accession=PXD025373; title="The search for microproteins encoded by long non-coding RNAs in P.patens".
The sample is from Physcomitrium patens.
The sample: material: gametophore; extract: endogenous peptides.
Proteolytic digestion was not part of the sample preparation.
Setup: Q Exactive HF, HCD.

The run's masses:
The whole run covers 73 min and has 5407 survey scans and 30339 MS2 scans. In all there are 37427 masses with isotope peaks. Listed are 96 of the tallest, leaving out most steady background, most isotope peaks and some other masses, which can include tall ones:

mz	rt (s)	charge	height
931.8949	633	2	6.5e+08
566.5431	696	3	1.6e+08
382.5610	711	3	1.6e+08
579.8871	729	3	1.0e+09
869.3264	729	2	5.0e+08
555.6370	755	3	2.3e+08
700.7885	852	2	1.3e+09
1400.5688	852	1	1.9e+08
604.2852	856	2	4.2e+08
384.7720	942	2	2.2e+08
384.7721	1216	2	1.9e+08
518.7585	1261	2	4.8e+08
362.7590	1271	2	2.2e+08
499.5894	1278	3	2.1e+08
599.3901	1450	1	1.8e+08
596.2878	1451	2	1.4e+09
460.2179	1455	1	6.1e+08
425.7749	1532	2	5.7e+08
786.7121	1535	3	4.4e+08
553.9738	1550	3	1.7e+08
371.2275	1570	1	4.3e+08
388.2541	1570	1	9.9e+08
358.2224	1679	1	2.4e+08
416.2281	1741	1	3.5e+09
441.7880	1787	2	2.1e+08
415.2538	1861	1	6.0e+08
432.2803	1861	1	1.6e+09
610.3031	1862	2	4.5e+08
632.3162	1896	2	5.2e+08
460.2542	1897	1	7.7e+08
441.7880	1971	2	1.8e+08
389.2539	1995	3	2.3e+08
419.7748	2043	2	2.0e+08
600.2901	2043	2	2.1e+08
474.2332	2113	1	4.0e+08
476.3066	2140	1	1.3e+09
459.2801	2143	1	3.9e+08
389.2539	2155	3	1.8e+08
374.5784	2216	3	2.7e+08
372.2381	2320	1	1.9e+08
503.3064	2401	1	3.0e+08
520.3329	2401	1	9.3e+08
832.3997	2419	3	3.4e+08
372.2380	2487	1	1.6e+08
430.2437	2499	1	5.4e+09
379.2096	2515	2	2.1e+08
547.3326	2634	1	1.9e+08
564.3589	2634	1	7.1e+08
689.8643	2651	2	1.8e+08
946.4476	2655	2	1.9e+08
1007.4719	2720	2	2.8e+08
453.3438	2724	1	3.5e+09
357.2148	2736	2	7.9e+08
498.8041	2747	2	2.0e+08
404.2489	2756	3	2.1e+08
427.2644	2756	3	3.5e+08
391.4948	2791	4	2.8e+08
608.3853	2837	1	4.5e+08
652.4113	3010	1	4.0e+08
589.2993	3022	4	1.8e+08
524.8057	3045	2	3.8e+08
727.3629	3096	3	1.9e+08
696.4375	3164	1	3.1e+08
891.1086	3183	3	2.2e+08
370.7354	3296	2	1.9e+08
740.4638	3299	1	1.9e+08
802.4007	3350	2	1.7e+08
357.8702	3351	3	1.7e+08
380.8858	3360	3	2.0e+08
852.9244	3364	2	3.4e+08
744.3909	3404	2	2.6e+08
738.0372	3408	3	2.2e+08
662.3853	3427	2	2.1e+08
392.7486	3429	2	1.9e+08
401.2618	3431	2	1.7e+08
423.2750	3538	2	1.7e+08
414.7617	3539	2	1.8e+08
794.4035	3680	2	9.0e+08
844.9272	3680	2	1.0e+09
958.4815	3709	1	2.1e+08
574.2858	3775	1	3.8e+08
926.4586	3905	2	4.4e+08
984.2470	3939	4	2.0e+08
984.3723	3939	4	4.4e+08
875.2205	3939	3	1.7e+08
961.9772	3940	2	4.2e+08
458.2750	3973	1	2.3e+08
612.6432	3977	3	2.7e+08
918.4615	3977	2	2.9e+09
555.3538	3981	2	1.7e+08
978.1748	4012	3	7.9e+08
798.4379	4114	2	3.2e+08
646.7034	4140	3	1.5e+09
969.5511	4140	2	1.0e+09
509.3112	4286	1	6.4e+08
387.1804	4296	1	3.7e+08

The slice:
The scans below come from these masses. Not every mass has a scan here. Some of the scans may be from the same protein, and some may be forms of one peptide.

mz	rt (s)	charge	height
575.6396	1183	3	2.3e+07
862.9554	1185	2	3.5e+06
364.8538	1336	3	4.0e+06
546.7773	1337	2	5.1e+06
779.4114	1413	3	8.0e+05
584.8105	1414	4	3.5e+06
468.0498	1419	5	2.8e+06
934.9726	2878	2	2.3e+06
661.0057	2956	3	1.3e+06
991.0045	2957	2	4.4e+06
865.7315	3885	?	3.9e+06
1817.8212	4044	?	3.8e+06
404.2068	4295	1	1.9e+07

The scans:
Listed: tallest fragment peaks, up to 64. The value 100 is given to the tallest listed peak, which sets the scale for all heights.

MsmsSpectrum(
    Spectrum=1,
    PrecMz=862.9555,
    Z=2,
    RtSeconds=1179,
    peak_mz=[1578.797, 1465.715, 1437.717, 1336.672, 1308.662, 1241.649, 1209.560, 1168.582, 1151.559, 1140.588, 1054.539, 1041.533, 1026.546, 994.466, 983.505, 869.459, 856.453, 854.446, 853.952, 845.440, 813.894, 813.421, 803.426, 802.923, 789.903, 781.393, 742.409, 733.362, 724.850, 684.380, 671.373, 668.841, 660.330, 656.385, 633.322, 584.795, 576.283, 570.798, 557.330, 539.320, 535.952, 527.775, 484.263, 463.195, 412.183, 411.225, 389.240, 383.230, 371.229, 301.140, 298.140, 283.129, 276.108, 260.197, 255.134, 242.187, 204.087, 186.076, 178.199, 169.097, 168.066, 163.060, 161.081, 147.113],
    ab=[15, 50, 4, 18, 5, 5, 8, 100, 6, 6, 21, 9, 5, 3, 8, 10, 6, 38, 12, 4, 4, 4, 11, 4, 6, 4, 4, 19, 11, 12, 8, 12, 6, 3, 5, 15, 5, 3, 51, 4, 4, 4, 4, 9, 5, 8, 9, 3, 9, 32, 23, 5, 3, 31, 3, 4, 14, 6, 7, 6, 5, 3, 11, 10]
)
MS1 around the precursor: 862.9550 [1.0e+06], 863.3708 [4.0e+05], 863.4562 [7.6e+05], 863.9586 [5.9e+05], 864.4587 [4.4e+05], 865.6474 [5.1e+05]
Annotation: [(147.113, "y1"), (169.097, "internal-PA"), (242.187, "y2-H2O"), (260.197, "y2"), (298.140, "internal-PAE"), (371.229, "y3-H2O"), (389.240, "y3"), (411.225, "internal-PAEL"), (412.183, "internal-NPAE"), (484.263, "b4"), (527.775, "b10++"), (539.320, "y5-H2O"), (557.330, "y5"), (576.283, "b11-NH3++"), (584.795, "b11++"), (633.322, "b12++"), (656.385, "a6"), (660.330, "b13-NH3++"), (668.841, "b13++"), (671.373, "y6"), (684.380, "b6"), (724.850, "b14-NH3++"), (733.362, "b14++"), (742.409, "y7"), (781.393, "b15-NH3++"), (789.903, "b15++"), (813.421, "y15++"), (853.952, "prec-H2O++"), (854.446, "prec-NH3++"), (856.453, "y8"), (869.459, "b8"), (983.505, "b9"), (1026.546, "a10"), (1041.533, "y10"), (1054.539, "b10"), (1140.588, "a11"), (1151.559, "b11-NH3"), (1168.582, "b11"), (1241.649, "y12"), (1336.672, "b13"), (1437.717, "a14"), (1465.715, "b14"), (1578.797, "b15")]
Matches:
1. VNNRSIGQNANPAELK 0.99
Source protein: a variant or close relative of Photosystem I reaction center subunit II, chloroplastic (LOC112280092, A0A2K1KTI1)

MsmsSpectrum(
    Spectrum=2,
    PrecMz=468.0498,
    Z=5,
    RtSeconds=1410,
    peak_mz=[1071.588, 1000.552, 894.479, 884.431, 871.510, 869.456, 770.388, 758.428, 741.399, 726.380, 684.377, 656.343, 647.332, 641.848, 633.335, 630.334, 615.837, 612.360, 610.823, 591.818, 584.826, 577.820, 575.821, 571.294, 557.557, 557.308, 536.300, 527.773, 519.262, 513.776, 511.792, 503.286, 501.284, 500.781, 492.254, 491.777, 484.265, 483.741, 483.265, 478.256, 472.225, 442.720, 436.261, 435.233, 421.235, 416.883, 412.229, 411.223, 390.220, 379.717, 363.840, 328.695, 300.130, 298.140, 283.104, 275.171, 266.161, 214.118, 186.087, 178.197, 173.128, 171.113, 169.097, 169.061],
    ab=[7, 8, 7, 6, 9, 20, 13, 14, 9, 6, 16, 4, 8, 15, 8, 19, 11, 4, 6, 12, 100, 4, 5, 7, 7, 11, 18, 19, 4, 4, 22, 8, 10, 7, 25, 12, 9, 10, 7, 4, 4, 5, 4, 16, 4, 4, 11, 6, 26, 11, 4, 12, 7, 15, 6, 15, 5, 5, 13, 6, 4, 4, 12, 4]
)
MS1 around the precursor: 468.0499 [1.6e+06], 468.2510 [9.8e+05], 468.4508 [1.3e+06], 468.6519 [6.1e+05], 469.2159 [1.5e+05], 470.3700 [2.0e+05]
Against scan 1, the neutral mass is about 611.32 Da heavier. Recurring here: that scan's b4, b6, b8 and b10++. Shifted by that mass: scan 1's y1 to 758.428 (y6 here), y2 to 871.510 (y7 here), y3 to 1000.552 (y8 here).
Annotation: [(169.097, "internal-PA"), (171.113, "internal-IG"), (186.087, "internal-GQ"), (214.118, "b2"), (266.161, "internal-HK"), (275.171, "y2"), (298.140, "internal-PAE"), (300.130, "internal-GQN"), (379.717, "y6++"), (390.220, "y10+++"), (411.223, "internal-PAEL"), (412.229, "y3"), (435.233, "b8++"), (436.261, "y7++"), (472.225, "internal-NNRS"), (483.265, "y4"), (483.741, "b9-NH3++"), (484.265, "b4"), (491.777, "y8-H2O++"), (492.254, "b9++"), (500.781, "y8++"), (519.262, "b10-NH3++"), (527.773, "b10++"), (536.300, "y9++"), (571.294, "b5"), (575.821, "y10-H2O++"), (584.826, "y10++"), (630.334, "y5"), (633.335, "y11-NH3++"), (641.848, "y11++"), (684.377, "b6"), (741.399, "b7"), (758.428, "y6"), (869.456, "b8"), (871.510, "y7"), (1000.552, "y8"), (1071.588, "y9")]
Matches:
1. VNNRSIGQNANPAELKFAHKQ 0.99
Source protein: a variant or close relative of Photosystem I reaction center subunit II, chloroplastic (LOC112280092, A0A2K1KTI1)

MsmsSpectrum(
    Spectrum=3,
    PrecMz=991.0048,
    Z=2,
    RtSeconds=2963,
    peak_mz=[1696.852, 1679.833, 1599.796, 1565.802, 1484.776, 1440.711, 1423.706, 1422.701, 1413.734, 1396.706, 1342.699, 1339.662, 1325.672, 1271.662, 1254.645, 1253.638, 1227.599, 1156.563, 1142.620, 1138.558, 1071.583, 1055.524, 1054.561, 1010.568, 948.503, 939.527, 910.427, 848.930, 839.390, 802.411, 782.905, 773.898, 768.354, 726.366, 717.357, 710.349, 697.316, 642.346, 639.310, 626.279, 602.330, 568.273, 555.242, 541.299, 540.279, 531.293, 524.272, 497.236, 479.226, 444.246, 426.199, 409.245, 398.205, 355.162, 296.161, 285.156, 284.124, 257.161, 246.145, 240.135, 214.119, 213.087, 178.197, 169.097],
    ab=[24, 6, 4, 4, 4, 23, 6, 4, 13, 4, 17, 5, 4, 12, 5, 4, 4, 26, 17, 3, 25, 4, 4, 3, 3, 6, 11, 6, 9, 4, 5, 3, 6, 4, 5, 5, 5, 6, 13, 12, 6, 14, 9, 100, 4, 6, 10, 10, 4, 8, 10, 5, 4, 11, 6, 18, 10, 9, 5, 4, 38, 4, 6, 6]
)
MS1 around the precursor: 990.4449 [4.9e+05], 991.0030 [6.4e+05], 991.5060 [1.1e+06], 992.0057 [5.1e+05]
Annotation: [(169.097, "internal-AP"), (213.087, "internal-PD"), (214.119, "b3"), (240.135, "internal-AAP"), (246.145, "y2"), (257.161, "a4"), (284.124, "internal-APD"), (285.156, "b4"), (296.161, "internal-TPP"), (355.162, "internal-AAPD"), (409.245, "internal-PPTL"), (426.199, "internal-PDAAA"), (444.246, "y4"), (479.226, "b6-H2O"), (497.236, "b6"), (524.272, "y5-NH3"), (531.293, "internal-PKGFT"), (540.279, "a7"), (541.299, "y5"), (555.242, "internal-PDAAAE"), (568.273, "b7"), (639.310, "b8"), (642.346, "y6"), (710.349, "b9"), (839.390, "b10"), (848.930, "y17++"), (910.427, "b11"), (1054.561, "y10-NH3"), (1071.583, "y10"), (1142.620, "y11"), (1254.645, "y12-NH3"), (1271.662, "y12"), (1325.672, "y13-NH3"), (1339.662, "b15"), (1342.699, "y13"), (1396.706, "y14-NH3"), (1413.734, "y14"), (1422.701, "b16-H2O"), (1423.706, "b16-H2O 13C"), (1440.711, "b16"), (1484.776, "y15"), (1599.796, "y16"), (1679.833, "y17-NH3"), (1696.852, "y17")]
Matches:
1. AAAAPDAAAEAPKGFTPPTLN 0.99
Source protein: a variant or close relative of Photosystem I reaction center subunit II, chloroplastic (LOC112280092, A0A2K1KTI1)

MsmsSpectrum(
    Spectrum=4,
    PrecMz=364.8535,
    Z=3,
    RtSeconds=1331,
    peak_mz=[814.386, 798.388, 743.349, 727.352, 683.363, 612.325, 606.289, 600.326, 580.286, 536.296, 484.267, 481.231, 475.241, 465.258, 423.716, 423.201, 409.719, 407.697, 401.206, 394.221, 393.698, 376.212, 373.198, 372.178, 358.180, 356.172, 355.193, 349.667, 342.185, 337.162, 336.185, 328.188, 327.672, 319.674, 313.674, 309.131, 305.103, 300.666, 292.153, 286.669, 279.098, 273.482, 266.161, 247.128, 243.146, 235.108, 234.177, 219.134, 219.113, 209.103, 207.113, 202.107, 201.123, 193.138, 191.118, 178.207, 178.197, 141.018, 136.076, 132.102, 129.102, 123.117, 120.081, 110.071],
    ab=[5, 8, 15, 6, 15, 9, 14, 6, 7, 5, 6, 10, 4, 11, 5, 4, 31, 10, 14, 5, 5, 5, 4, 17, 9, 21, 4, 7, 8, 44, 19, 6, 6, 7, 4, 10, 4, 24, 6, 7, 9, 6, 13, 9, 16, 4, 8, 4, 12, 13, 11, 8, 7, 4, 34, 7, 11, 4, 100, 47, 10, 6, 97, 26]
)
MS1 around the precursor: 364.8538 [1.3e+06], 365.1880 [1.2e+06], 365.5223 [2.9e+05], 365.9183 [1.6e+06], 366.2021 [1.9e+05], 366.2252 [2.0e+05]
Annotation: [(110.071, "imm H"), (120.081, "imm F"), (132.102, "y1"), (136.076, "imm Y"), (191.118, "a2"), (207.113, "internal-AY-CO"), (209.103, "internal-AH"), (219.113, "b2"), (235.108, "internal-AY"), (247.128, "y2"), (266.161, "internal-HK"), (279.098, "internal-YD"), (292.153, "y7+++"), (342.185, "b6++"), (356.172, "b3"), (394.221, "internal-HKQ"), (423.716, "b7++"), (465.258, "internal-AHKQ"), (481.231, "y4"), (484.267, "b4"), (612.325, "b5"), (683.363, "b6")]
Matches:
1. FAHKQAYDL 0.98
Source protein: a variant or close relative of Photosystem I reaction center subunit II, chloroplastic (LOC112280092, A0A2K1KTI1)

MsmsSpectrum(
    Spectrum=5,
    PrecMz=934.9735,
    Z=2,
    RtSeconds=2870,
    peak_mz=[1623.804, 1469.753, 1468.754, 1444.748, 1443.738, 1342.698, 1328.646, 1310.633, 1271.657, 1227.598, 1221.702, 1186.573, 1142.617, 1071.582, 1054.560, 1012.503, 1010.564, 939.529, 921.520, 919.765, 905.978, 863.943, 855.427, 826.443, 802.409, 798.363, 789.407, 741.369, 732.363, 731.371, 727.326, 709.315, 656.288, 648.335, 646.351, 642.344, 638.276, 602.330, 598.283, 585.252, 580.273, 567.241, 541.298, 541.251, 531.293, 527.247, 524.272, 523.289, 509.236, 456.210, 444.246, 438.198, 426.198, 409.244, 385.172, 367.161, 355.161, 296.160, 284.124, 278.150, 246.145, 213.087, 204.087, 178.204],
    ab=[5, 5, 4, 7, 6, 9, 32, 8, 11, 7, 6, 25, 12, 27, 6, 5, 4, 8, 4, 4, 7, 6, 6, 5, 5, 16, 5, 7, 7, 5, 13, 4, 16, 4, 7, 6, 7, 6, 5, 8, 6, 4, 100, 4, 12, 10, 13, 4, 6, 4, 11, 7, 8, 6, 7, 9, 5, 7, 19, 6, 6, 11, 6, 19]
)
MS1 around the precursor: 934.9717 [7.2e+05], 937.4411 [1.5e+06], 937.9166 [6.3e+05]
Annotation: [(213.087, "internal-PD"), (246.145, "y2"), (278.150, "internal-TPP-H2O"), (284.124, "internal-APD"), (296.160, "internal-TPP"), (355.161, "b4"), (385.172, "internal-PDAT"), (409.244, "internal-PPTL"), (426.198, "b5"), (444.246, "y4"), (456.210, "internal-PDATA"), (509.236, "b6-H2O"), (523.289, "y5-H2O"), (524.272, "y5-NH3"), (527.247, "b6"), (531.293, "internal-PKGFT"), (541.298, "y5"), (580.273, "b7-H2O"), (585.252, "internal-PDATAE"), (598.283, "b7"), (642.344, "y6"), (709.315, "b8-H2O"), (727.326, "b8"), (789.407, "y7"), (798.363, "b9"), (855.427, "y17-NH3++"), (863.943, "y17++"), (1054.560, "y10-NH3"), (1071.582, "y10"), (1142.617, "y11"), (1227.598, "b13"), (1271.657, "y12"), (1310.633, "b14-H2O"), (1328.646, "b14"), (1342.698, "y13"), (1443.738, "y14"), (1444.748, "y14 13C"), (1623.804, "b17")]
Matches:
1. AAPDATAEAPKGFTPPTLN 0.99
Source protein: a variant or close relative of Photosystem I reaction center subunit II, chloroplastic (LOC112280092, A0A2K1KTI1)

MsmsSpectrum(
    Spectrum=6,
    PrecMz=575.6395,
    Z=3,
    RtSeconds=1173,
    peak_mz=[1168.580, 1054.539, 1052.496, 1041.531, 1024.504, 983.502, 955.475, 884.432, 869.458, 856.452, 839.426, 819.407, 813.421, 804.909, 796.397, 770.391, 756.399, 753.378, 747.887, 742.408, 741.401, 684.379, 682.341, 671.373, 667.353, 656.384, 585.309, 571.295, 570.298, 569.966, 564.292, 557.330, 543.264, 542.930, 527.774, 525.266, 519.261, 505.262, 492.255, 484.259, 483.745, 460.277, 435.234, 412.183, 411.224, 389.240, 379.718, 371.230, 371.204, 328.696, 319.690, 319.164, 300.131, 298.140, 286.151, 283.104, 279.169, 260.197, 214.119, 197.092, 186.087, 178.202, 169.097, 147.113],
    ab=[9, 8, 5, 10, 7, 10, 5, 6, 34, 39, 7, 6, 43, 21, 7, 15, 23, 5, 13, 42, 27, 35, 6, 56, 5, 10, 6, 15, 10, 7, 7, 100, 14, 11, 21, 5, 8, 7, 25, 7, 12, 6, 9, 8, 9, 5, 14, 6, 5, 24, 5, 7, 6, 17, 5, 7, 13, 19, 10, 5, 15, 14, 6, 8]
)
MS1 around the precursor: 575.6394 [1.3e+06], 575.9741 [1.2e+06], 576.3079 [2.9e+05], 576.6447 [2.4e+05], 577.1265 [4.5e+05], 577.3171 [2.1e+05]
The same neutral mass as scan 1, at another charge and at about the same time. Recurring here: scan 1's y2, y3, y5, y6, y7, y8, y10 and y15++.
Annotation: [(147.113, "y1"), (169.097, "internal-PA"), (186.087, "internal-GQ"), (197.092, "b2-NH3"), (214.119, "b2"), (260.197, "y2"), (279.169, "y5++"), (286.151, "b5++"), (298.140, "internal-PAE"), (300.131, "internal-GQN"), (371.204, "b7++"), (371.230, "y3-H2O"), (389.240, "y3"), (411.224, "internal-PAEL"), (412.183, "internal-NPAE"), (435.234, "b8++"), (460.277, "y4"), (483.745, "b9-NH3++"), (484.259, "b4"), (492.255, "b9++"), (519.261, "b10-NH3++"), (527.774, "b10++"), (557.330, "y5"), (569.966, "prec-NH3+++"), (570.298, "prec-NH3+++ 13C"), (571.295, "b5"), (656.384, "a6"), (667.353, "b6-NH3"), (671.373, "y6"), (684.379, "b6"), (741.401, "b7"), (742.408, "y7"), (747.887, "y14-NH3++"), (756.399, "y14++"), (804.909, "y15-NH3++"), (813.421, "y15++"), (839.426, "y8-NH3"), (856.452, "y8"), (869.458, "b8"), (983.502, "b9"), (1024.504, "y10-NH3"), (1041.531, "y10"), (1054.539, "b10"), (1168.580, "b11")]
Matches:
1. VNNRSIGQNANPAELK 0.99
Source protein: a variant or close relative of Photosystem I reaction center subunit II, chloroplastic (LOC112280092, A0A2K1KTI1)

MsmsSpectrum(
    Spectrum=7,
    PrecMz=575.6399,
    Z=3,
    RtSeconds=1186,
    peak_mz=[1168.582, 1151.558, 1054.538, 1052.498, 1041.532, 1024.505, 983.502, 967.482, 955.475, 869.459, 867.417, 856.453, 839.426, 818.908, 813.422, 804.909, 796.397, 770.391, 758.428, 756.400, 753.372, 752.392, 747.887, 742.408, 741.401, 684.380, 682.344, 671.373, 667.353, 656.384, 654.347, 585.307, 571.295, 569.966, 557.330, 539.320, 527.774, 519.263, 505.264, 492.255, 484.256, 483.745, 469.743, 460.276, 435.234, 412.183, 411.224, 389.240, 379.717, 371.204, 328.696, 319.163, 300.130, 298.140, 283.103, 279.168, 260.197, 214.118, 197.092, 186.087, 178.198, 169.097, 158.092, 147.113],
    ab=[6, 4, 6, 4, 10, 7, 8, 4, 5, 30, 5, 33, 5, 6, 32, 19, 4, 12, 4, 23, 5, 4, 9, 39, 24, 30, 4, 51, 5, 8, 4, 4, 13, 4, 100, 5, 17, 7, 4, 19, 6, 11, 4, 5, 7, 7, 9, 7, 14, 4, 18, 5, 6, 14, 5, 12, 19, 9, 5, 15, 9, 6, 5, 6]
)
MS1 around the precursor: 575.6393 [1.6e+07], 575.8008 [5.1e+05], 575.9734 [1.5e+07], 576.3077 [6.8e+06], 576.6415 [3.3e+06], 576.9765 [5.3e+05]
Same precursor as scan 6 and at about the same time. The peaks in common include scan 6's y5, y5++, y6, y7, y8, y10, y14++ and y15++.
Annotation: [(147.113, "y1"), (158.092, "internal-GQ-CO"), (169.097, "internal-PA"), (186.087, "internal-GQ"), (197.092, "b2-NH3"), (214.118, "b2"), (260.197, "y2"), (279.168, "y5++"), (298.140, "internal-PAE"), (300.130, "internal-GQN"), (371.204, "b7++"), (389.240, "y3"), (411.224, "internal-PAEL"), (412.183, "internal-NPAE"), (435.234, "b8++"), (460.276, "y4"), (483.745, "b9-NH3++"), (492.255, "b9++"), (519.263, "b10-NH3++"), (527.774, "b10++"), (539.320, "y5-H2O"), (557.330, "y5"), (569.966, "prec-NH3+++"), (571.295, "b5"), (654.347, "y6-NH3"), (656.384, "a6"), (667.353, "b6-NH3"), (671.373, "y6"), (684.380, "b6"), (741.401, "b7"), (742.408, "y7"), (747.887, "y14-NH3++"), (756.400, "y14++"), (804.909, "y15-NH3++"), (813.422, "y15++"), (839.426, "y8-NH3"), (856.453, "y8"), (869.459, "b8"), (967.482, "y9-NH3"), (983.502, "b9"), (1024.505, "y10-NH3"), (1041.532, "y10"), (1054.538, "b10"), (1151.558, "b11-NH3"), (1168.582, "b11")]
Matches:
1. VNNRSIGQNANPAELK 0.99
Source protein: a variant or close relative of Photosystem I reaction center subunit II, chloroplastic (LOC112280092, A0A2K1KTI1)

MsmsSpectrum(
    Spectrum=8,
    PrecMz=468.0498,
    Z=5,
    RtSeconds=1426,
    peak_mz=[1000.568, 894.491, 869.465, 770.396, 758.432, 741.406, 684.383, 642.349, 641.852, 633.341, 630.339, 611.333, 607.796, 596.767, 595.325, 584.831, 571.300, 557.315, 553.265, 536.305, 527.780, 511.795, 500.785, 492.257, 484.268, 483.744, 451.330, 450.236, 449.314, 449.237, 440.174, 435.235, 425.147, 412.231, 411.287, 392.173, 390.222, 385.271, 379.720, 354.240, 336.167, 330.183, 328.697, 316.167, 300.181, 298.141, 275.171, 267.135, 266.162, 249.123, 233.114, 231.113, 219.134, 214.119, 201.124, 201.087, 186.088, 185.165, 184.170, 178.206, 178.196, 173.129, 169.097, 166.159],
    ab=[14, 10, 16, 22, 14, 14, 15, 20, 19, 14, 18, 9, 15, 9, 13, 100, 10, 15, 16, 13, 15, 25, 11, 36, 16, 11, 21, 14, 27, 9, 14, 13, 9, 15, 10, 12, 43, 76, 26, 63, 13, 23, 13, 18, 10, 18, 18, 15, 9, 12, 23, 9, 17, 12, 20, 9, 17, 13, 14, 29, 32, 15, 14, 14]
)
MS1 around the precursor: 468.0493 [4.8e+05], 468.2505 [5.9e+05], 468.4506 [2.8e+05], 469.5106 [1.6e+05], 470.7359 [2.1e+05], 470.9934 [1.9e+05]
The same precursor as scan 2 and at about the same time. The peaks in common include that scan's y6, y6++, y8, y8++, y9++, y10++, y10+++ and y11++.
Annotation: [(214.119, "b2"), (275.171, "y2"), (298.141, "internal-PAE"), (379.720, "y6++"), (390.222, "y10+++"), (412.231, "y3"), (435.235, "b8++"), (483.744, "b9-NH3++"), (484.268, "b4"), (492.257, "b9++"), (500.785, "y8++"), (527.780, "b10++"), (536.305, "y9++"), (571.300, "b5"), (584.831, "y10++"), (630.339, "y5"), (633.341, "y11-NH3++"), (641.852, "y11++"), (642.349, "b18+++"), (684.383, "b6"), (741.406, "b7"), (758.432, "y6"), (869.465, "b8"), (1000.568, "y8")]
Matches:
1. VNNRSIGQNANPAELKFAHKQ 0.99
Source protein: a variant or close relative of Photosystem I reaction center subunit II, chloroplastic (LOC112280092, A0A2K1KTI1)

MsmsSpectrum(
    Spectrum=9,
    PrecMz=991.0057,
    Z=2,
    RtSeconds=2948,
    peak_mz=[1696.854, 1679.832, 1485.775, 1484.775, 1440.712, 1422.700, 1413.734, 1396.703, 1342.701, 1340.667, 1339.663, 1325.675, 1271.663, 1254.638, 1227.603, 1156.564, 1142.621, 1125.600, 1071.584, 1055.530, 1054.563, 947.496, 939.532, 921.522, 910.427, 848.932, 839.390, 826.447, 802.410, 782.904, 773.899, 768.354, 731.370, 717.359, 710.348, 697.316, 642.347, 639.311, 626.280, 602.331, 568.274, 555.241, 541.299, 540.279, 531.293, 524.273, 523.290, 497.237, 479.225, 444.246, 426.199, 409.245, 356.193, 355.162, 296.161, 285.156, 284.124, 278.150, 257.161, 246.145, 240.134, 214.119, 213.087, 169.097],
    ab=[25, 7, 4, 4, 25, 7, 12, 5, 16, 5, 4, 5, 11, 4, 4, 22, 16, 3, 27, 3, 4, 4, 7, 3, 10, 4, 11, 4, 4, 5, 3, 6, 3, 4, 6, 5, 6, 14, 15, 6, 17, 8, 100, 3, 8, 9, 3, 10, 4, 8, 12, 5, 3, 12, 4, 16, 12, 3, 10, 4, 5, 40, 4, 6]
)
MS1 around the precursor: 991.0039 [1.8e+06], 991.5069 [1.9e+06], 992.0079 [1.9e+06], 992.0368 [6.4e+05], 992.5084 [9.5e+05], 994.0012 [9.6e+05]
Same precursor as scan 3 and at about the same time. Shared peaks include scan 3's y10, y11, y12, y13, y14, y15, y17 and y17++.
Annotation: [(169.097, "internal-AP"), (213.087, "internal-PD"), (214.119, "b3"), (240.134, "internal-AAP"), (246.145, "y2"), (257.161, "a4"), (278.150, "internal-TPP-H2O"), (284.124, "internal-APD"), (285.156, "b4"), (296.161, "internal-TPP"), (355.162, "internal-AAPD"), (409.245, "internal-PPTL"), (426.199, "internal-PDAAA"), (444.246, "y4"), (479.225, "b6-H2O"), (497.237, "b6"), (523.290, "y5-H2O"), (524.273, "y5-NH3"), (531.293, "internal-PKGFT"), (540.279, "a7"), (541.299, "y5"), (555.241, "internal-PDAAAE"), (568.274, "b7"), (639.311, "b8"), (642.347, "y6"), (710.348, "b9"), (839.390, "b10"), (848.932, "y17++"), (910.427, "b11"), (1054.563, "y10-NH3"), (1071.584, "y10"), (1125.600, "y11-NH3"), (1142.621, "y11"), (1254.638, "y12-NH3"), (1271.663, "y12"), (1325.675, "y13-NH3"), (1339.663, "b15"), (1340.667, "b15 13C"), (1342.701, "y13"), (1396.703, "y14-NH3"), (1413.734, "y14"), (1422.700, "b16-H2O"), (1440.712, "b16"), (1484.775, "y15"), (1485.775, "y15 13C"), (1679.832, "y17-NH3"), (1696.854, "y17")]
Matches:
1. AAAAPDAAAEAPKGFTPPTLN 0.99
Source protein: a variant or close relative of Photosystem I reaction center subunit II, chloroplastic (LOC112280092, A0A2K1KTI1)

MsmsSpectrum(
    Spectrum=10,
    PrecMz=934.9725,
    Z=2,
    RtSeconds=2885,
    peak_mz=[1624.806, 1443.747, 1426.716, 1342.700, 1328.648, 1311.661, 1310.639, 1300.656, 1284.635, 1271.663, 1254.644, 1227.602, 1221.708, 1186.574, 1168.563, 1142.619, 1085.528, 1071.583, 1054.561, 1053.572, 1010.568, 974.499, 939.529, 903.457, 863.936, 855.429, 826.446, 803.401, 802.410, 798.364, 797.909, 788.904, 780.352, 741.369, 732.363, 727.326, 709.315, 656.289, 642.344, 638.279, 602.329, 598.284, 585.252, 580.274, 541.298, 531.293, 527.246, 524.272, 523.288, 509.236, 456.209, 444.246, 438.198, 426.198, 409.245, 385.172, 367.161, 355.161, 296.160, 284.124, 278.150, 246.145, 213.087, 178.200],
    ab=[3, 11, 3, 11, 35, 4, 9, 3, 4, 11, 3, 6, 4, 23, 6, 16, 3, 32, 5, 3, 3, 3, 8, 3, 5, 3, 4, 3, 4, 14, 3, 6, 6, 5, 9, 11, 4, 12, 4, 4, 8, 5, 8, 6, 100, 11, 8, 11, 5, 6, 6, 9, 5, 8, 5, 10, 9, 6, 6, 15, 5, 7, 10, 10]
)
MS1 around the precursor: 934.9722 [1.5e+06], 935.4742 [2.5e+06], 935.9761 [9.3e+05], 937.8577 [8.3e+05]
Same precursor as scan 5 and at about the same time. The peaks in common include scan 5's y5, y6, y10, y11, y12, y13, y14 and y17++.
Annotation: [(213.087, "internal-PD"), (246.145, "y2"), (278.150, "internal-TPP-H2O"), (284.124, "internal-APD"), (296.160, "internal-TPP"), (355.161, "b4"), (385.172, "internal-PDAT"), (409.245, "internal-PPTL"), (426.198, "b5"), (444.246, "y4"), (456.209, "internal-PDATA"), (509.236, "b6-H2O"), (523.288, "y5-H2O"), (524.272, "y5-NH3"), (527.246, "b6"), (531.293, "internal-PKGFT"), (541.298, "y5"), (580.274, "b7-H2O"), (585.252, "internal-PDATAE"), (598.284, "b7"), (642.344, "y6"), (709.315, "b8-H2O"), (727.326, "b8"), (780.352, "b9-H2O"), (798.364, "b9"), (803.401, "b17-H2O++"), (855.429, "y17-NH3++"), (863.936, "y17++"), (1053.572, "y10-H2O"), (1054.561, "y10-NH3"), (1071.583, "y10"), (1142.619, "y11"), (1227.602, "b13"), (1254.644, "y12-NH3"), (1271.663, "y12"), (1300.656, "a14"), (1310.639, "b14-H2O"), (1328.648, "b14"), (1342.700, "y13"), (1426.716, "y14-NH3"), (1443.747, "y14")]
Matches:
1. AAPDATAEAPKGFTPPTLN 0.99
Source protein: a variant or close relative of Photosystem I reaction center subunit II, chloroplastic (LOC112280092, A0A2K1KTI1)

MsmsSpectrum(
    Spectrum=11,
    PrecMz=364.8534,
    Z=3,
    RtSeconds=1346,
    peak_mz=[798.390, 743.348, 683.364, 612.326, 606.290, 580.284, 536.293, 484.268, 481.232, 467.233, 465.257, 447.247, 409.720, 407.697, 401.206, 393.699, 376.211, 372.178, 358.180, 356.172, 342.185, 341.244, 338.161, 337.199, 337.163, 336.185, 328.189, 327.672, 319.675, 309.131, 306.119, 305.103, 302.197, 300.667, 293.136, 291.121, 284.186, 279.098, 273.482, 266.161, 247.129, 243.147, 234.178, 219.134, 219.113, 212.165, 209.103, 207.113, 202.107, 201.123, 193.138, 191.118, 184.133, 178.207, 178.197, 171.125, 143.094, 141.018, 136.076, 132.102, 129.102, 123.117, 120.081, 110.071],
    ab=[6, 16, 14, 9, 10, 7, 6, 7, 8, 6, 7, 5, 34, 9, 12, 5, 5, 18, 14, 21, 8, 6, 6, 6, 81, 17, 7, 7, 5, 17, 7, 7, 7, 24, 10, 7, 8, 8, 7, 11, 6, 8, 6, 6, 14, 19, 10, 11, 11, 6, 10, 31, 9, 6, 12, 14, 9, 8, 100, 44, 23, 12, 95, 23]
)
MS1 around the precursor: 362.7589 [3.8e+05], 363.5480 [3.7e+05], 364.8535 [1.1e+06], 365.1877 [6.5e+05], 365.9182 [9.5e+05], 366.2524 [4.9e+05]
Same precursor as scan 4 and at about the same time. Shared peaks include scan 4's b3, b4, b5, b6, b6++, y1, y2 and y4.
Annotation: [(110.071, "imm H"), (120.081, "imm F"), (132.102, "y1"), (136.076, "imm Y"), (191.118, "a2"), (209.103, "internal-AH"), (219.113, "b2"), (247.129, "y2"), (266.161, "internal-HK"), (279.098, "internal-YD"), (337.199, "internal-AHK"), (338.161, "b3-H2O"), (342.185, "b6++"), (356.172, "b3"), (465.257, "internal-AHKQ"), (481.232, "y4"), (484.268, "b4"), (612.326, "b5"), (683.364, "b6")]
Matches:
1. FAHKQAYDL 0.98
Source protein: a variant or close relative of Photosystem I reaction center subunit II, chloroplastic (LOC112280092, A0A2K1KTI1)

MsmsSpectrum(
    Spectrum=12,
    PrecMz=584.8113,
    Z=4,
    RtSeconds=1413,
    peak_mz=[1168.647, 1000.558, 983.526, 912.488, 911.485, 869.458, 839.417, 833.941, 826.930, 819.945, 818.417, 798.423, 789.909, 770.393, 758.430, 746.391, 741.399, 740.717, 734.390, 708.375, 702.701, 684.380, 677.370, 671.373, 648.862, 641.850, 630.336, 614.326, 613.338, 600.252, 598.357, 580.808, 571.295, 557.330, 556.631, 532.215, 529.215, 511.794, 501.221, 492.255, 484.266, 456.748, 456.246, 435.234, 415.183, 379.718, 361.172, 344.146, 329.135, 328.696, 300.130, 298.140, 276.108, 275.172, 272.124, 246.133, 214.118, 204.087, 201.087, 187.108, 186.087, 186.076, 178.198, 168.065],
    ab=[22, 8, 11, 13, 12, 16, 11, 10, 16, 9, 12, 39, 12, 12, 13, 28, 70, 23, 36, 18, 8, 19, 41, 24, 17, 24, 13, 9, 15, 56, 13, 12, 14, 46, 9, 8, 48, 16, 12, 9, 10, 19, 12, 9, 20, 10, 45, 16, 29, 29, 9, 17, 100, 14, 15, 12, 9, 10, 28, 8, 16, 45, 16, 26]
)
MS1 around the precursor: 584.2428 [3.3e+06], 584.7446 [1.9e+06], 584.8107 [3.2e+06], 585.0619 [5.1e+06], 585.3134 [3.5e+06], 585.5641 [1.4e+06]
Same neutral mass as scan 2, in a different charge state and at about the same time. Recurring here: scan 2's b8++, b9++, y2, y5, y6, y6++, y8 and y11++.
Annotation: [(214.118, "b2"), (275.172, "y2"), (298.140, "internal-PAE"), (300.130, "internal-GQN"), (379.718, "y6++"), (435.234, "b8++"), (484.266, "b4"), (492.255, "b9++"), (571.295, "b5"), (630.336, "y5"), (641.850, "y11++"), (677.370, "y12++"), (684.380, "b6"), (708.375, "y19+++"), (734.390, "y13++"), (741.399, "b7"), (746.391, "y20+++"), (758.430, "y6"), (789.909, "b15++"), (798.423, "y14++"), (818.417, "y15-NH3++"), (826.930, "y15++"), (869.458, "b8"), (983.526, "y8-NH3"), (1000.558, "y8"), (1168.647, "y10")]
Matches:
1. VNNRSIGQNANPAELKFAHKQ 0.99
Source protein: a variant or close relative of Photosystem I reaction center subunit II, chloroplastic (LOC112280092, A0A2K1KTI1)

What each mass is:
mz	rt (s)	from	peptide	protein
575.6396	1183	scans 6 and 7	VNNRSIGQNANPAELK	a variant or close relative of Photosystem I reaction center subunit II, chloroplastic (A0A2K1KTI1)
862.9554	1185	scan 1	VNNRSIGQNANPAELK	a variant or close relative of Photosystem I reaction center subunit II, chloroplastic (A0A2K1KTI1)
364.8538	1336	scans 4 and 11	FAHKQAYDL	a variant or close relative of Photosystem I reaction center subunit II, chloroplastic (A0A2K1KTI1)
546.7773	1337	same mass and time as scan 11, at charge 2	FAHKQAYDL	a variant or close relative of Photosystem I reaction center subunit II, chloroplastic (A0A2K1KTI1)
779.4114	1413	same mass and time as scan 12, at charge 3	VNNRSIGQNANPAELKFAHKQ	a variant or close relative of Photosystem I reaction center subunit II, chloroplastic (A0A2K1KTI1)
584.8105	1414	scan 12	VNNRSIGQNANPAELKFAHKQ	a variant or close relative of Photosystem I reaction center subunit II, chloroplastic (A0A2K1KTI1)
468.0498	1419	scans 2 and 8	VNNRSIGQNANPAELKFAHKQ	a variant or close relative of Photosystem I reaction center subunit II, chloroplastic (A0A2K1KTI1)
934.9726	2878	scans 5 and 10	AAPDATAEAPKGFTPPTLN	a variant or close relative of Photosystem I reaction center subunit II, chloroplastic (A0A2K1KTI1)
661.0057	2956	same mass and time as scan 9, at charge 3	AAAAPDAAAEAPKGFTPPTLN	a variant or close relative of Photosystem I reaction center subunit II, chloroplastic (A0A2K1KTI1)
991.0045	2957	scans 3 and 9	AAAAPDAAAEAPKGFTPPTLN	a variant or close relative of Photosystem I reaction center subunit II, chloroplastic (A0A2K1KTI1)
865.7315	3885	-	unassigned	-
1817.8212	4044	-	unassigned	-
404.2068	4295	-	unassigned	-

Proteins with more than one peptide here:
- Scans 1, 2, 3, 4, 5, 6, 7, 8, 9, 10, 11 and 12: 5 peptides of Photosystem I reaction center subunit II, chloroplastic (LOC112280092, A0A2K1KTI1) or of its close relatives.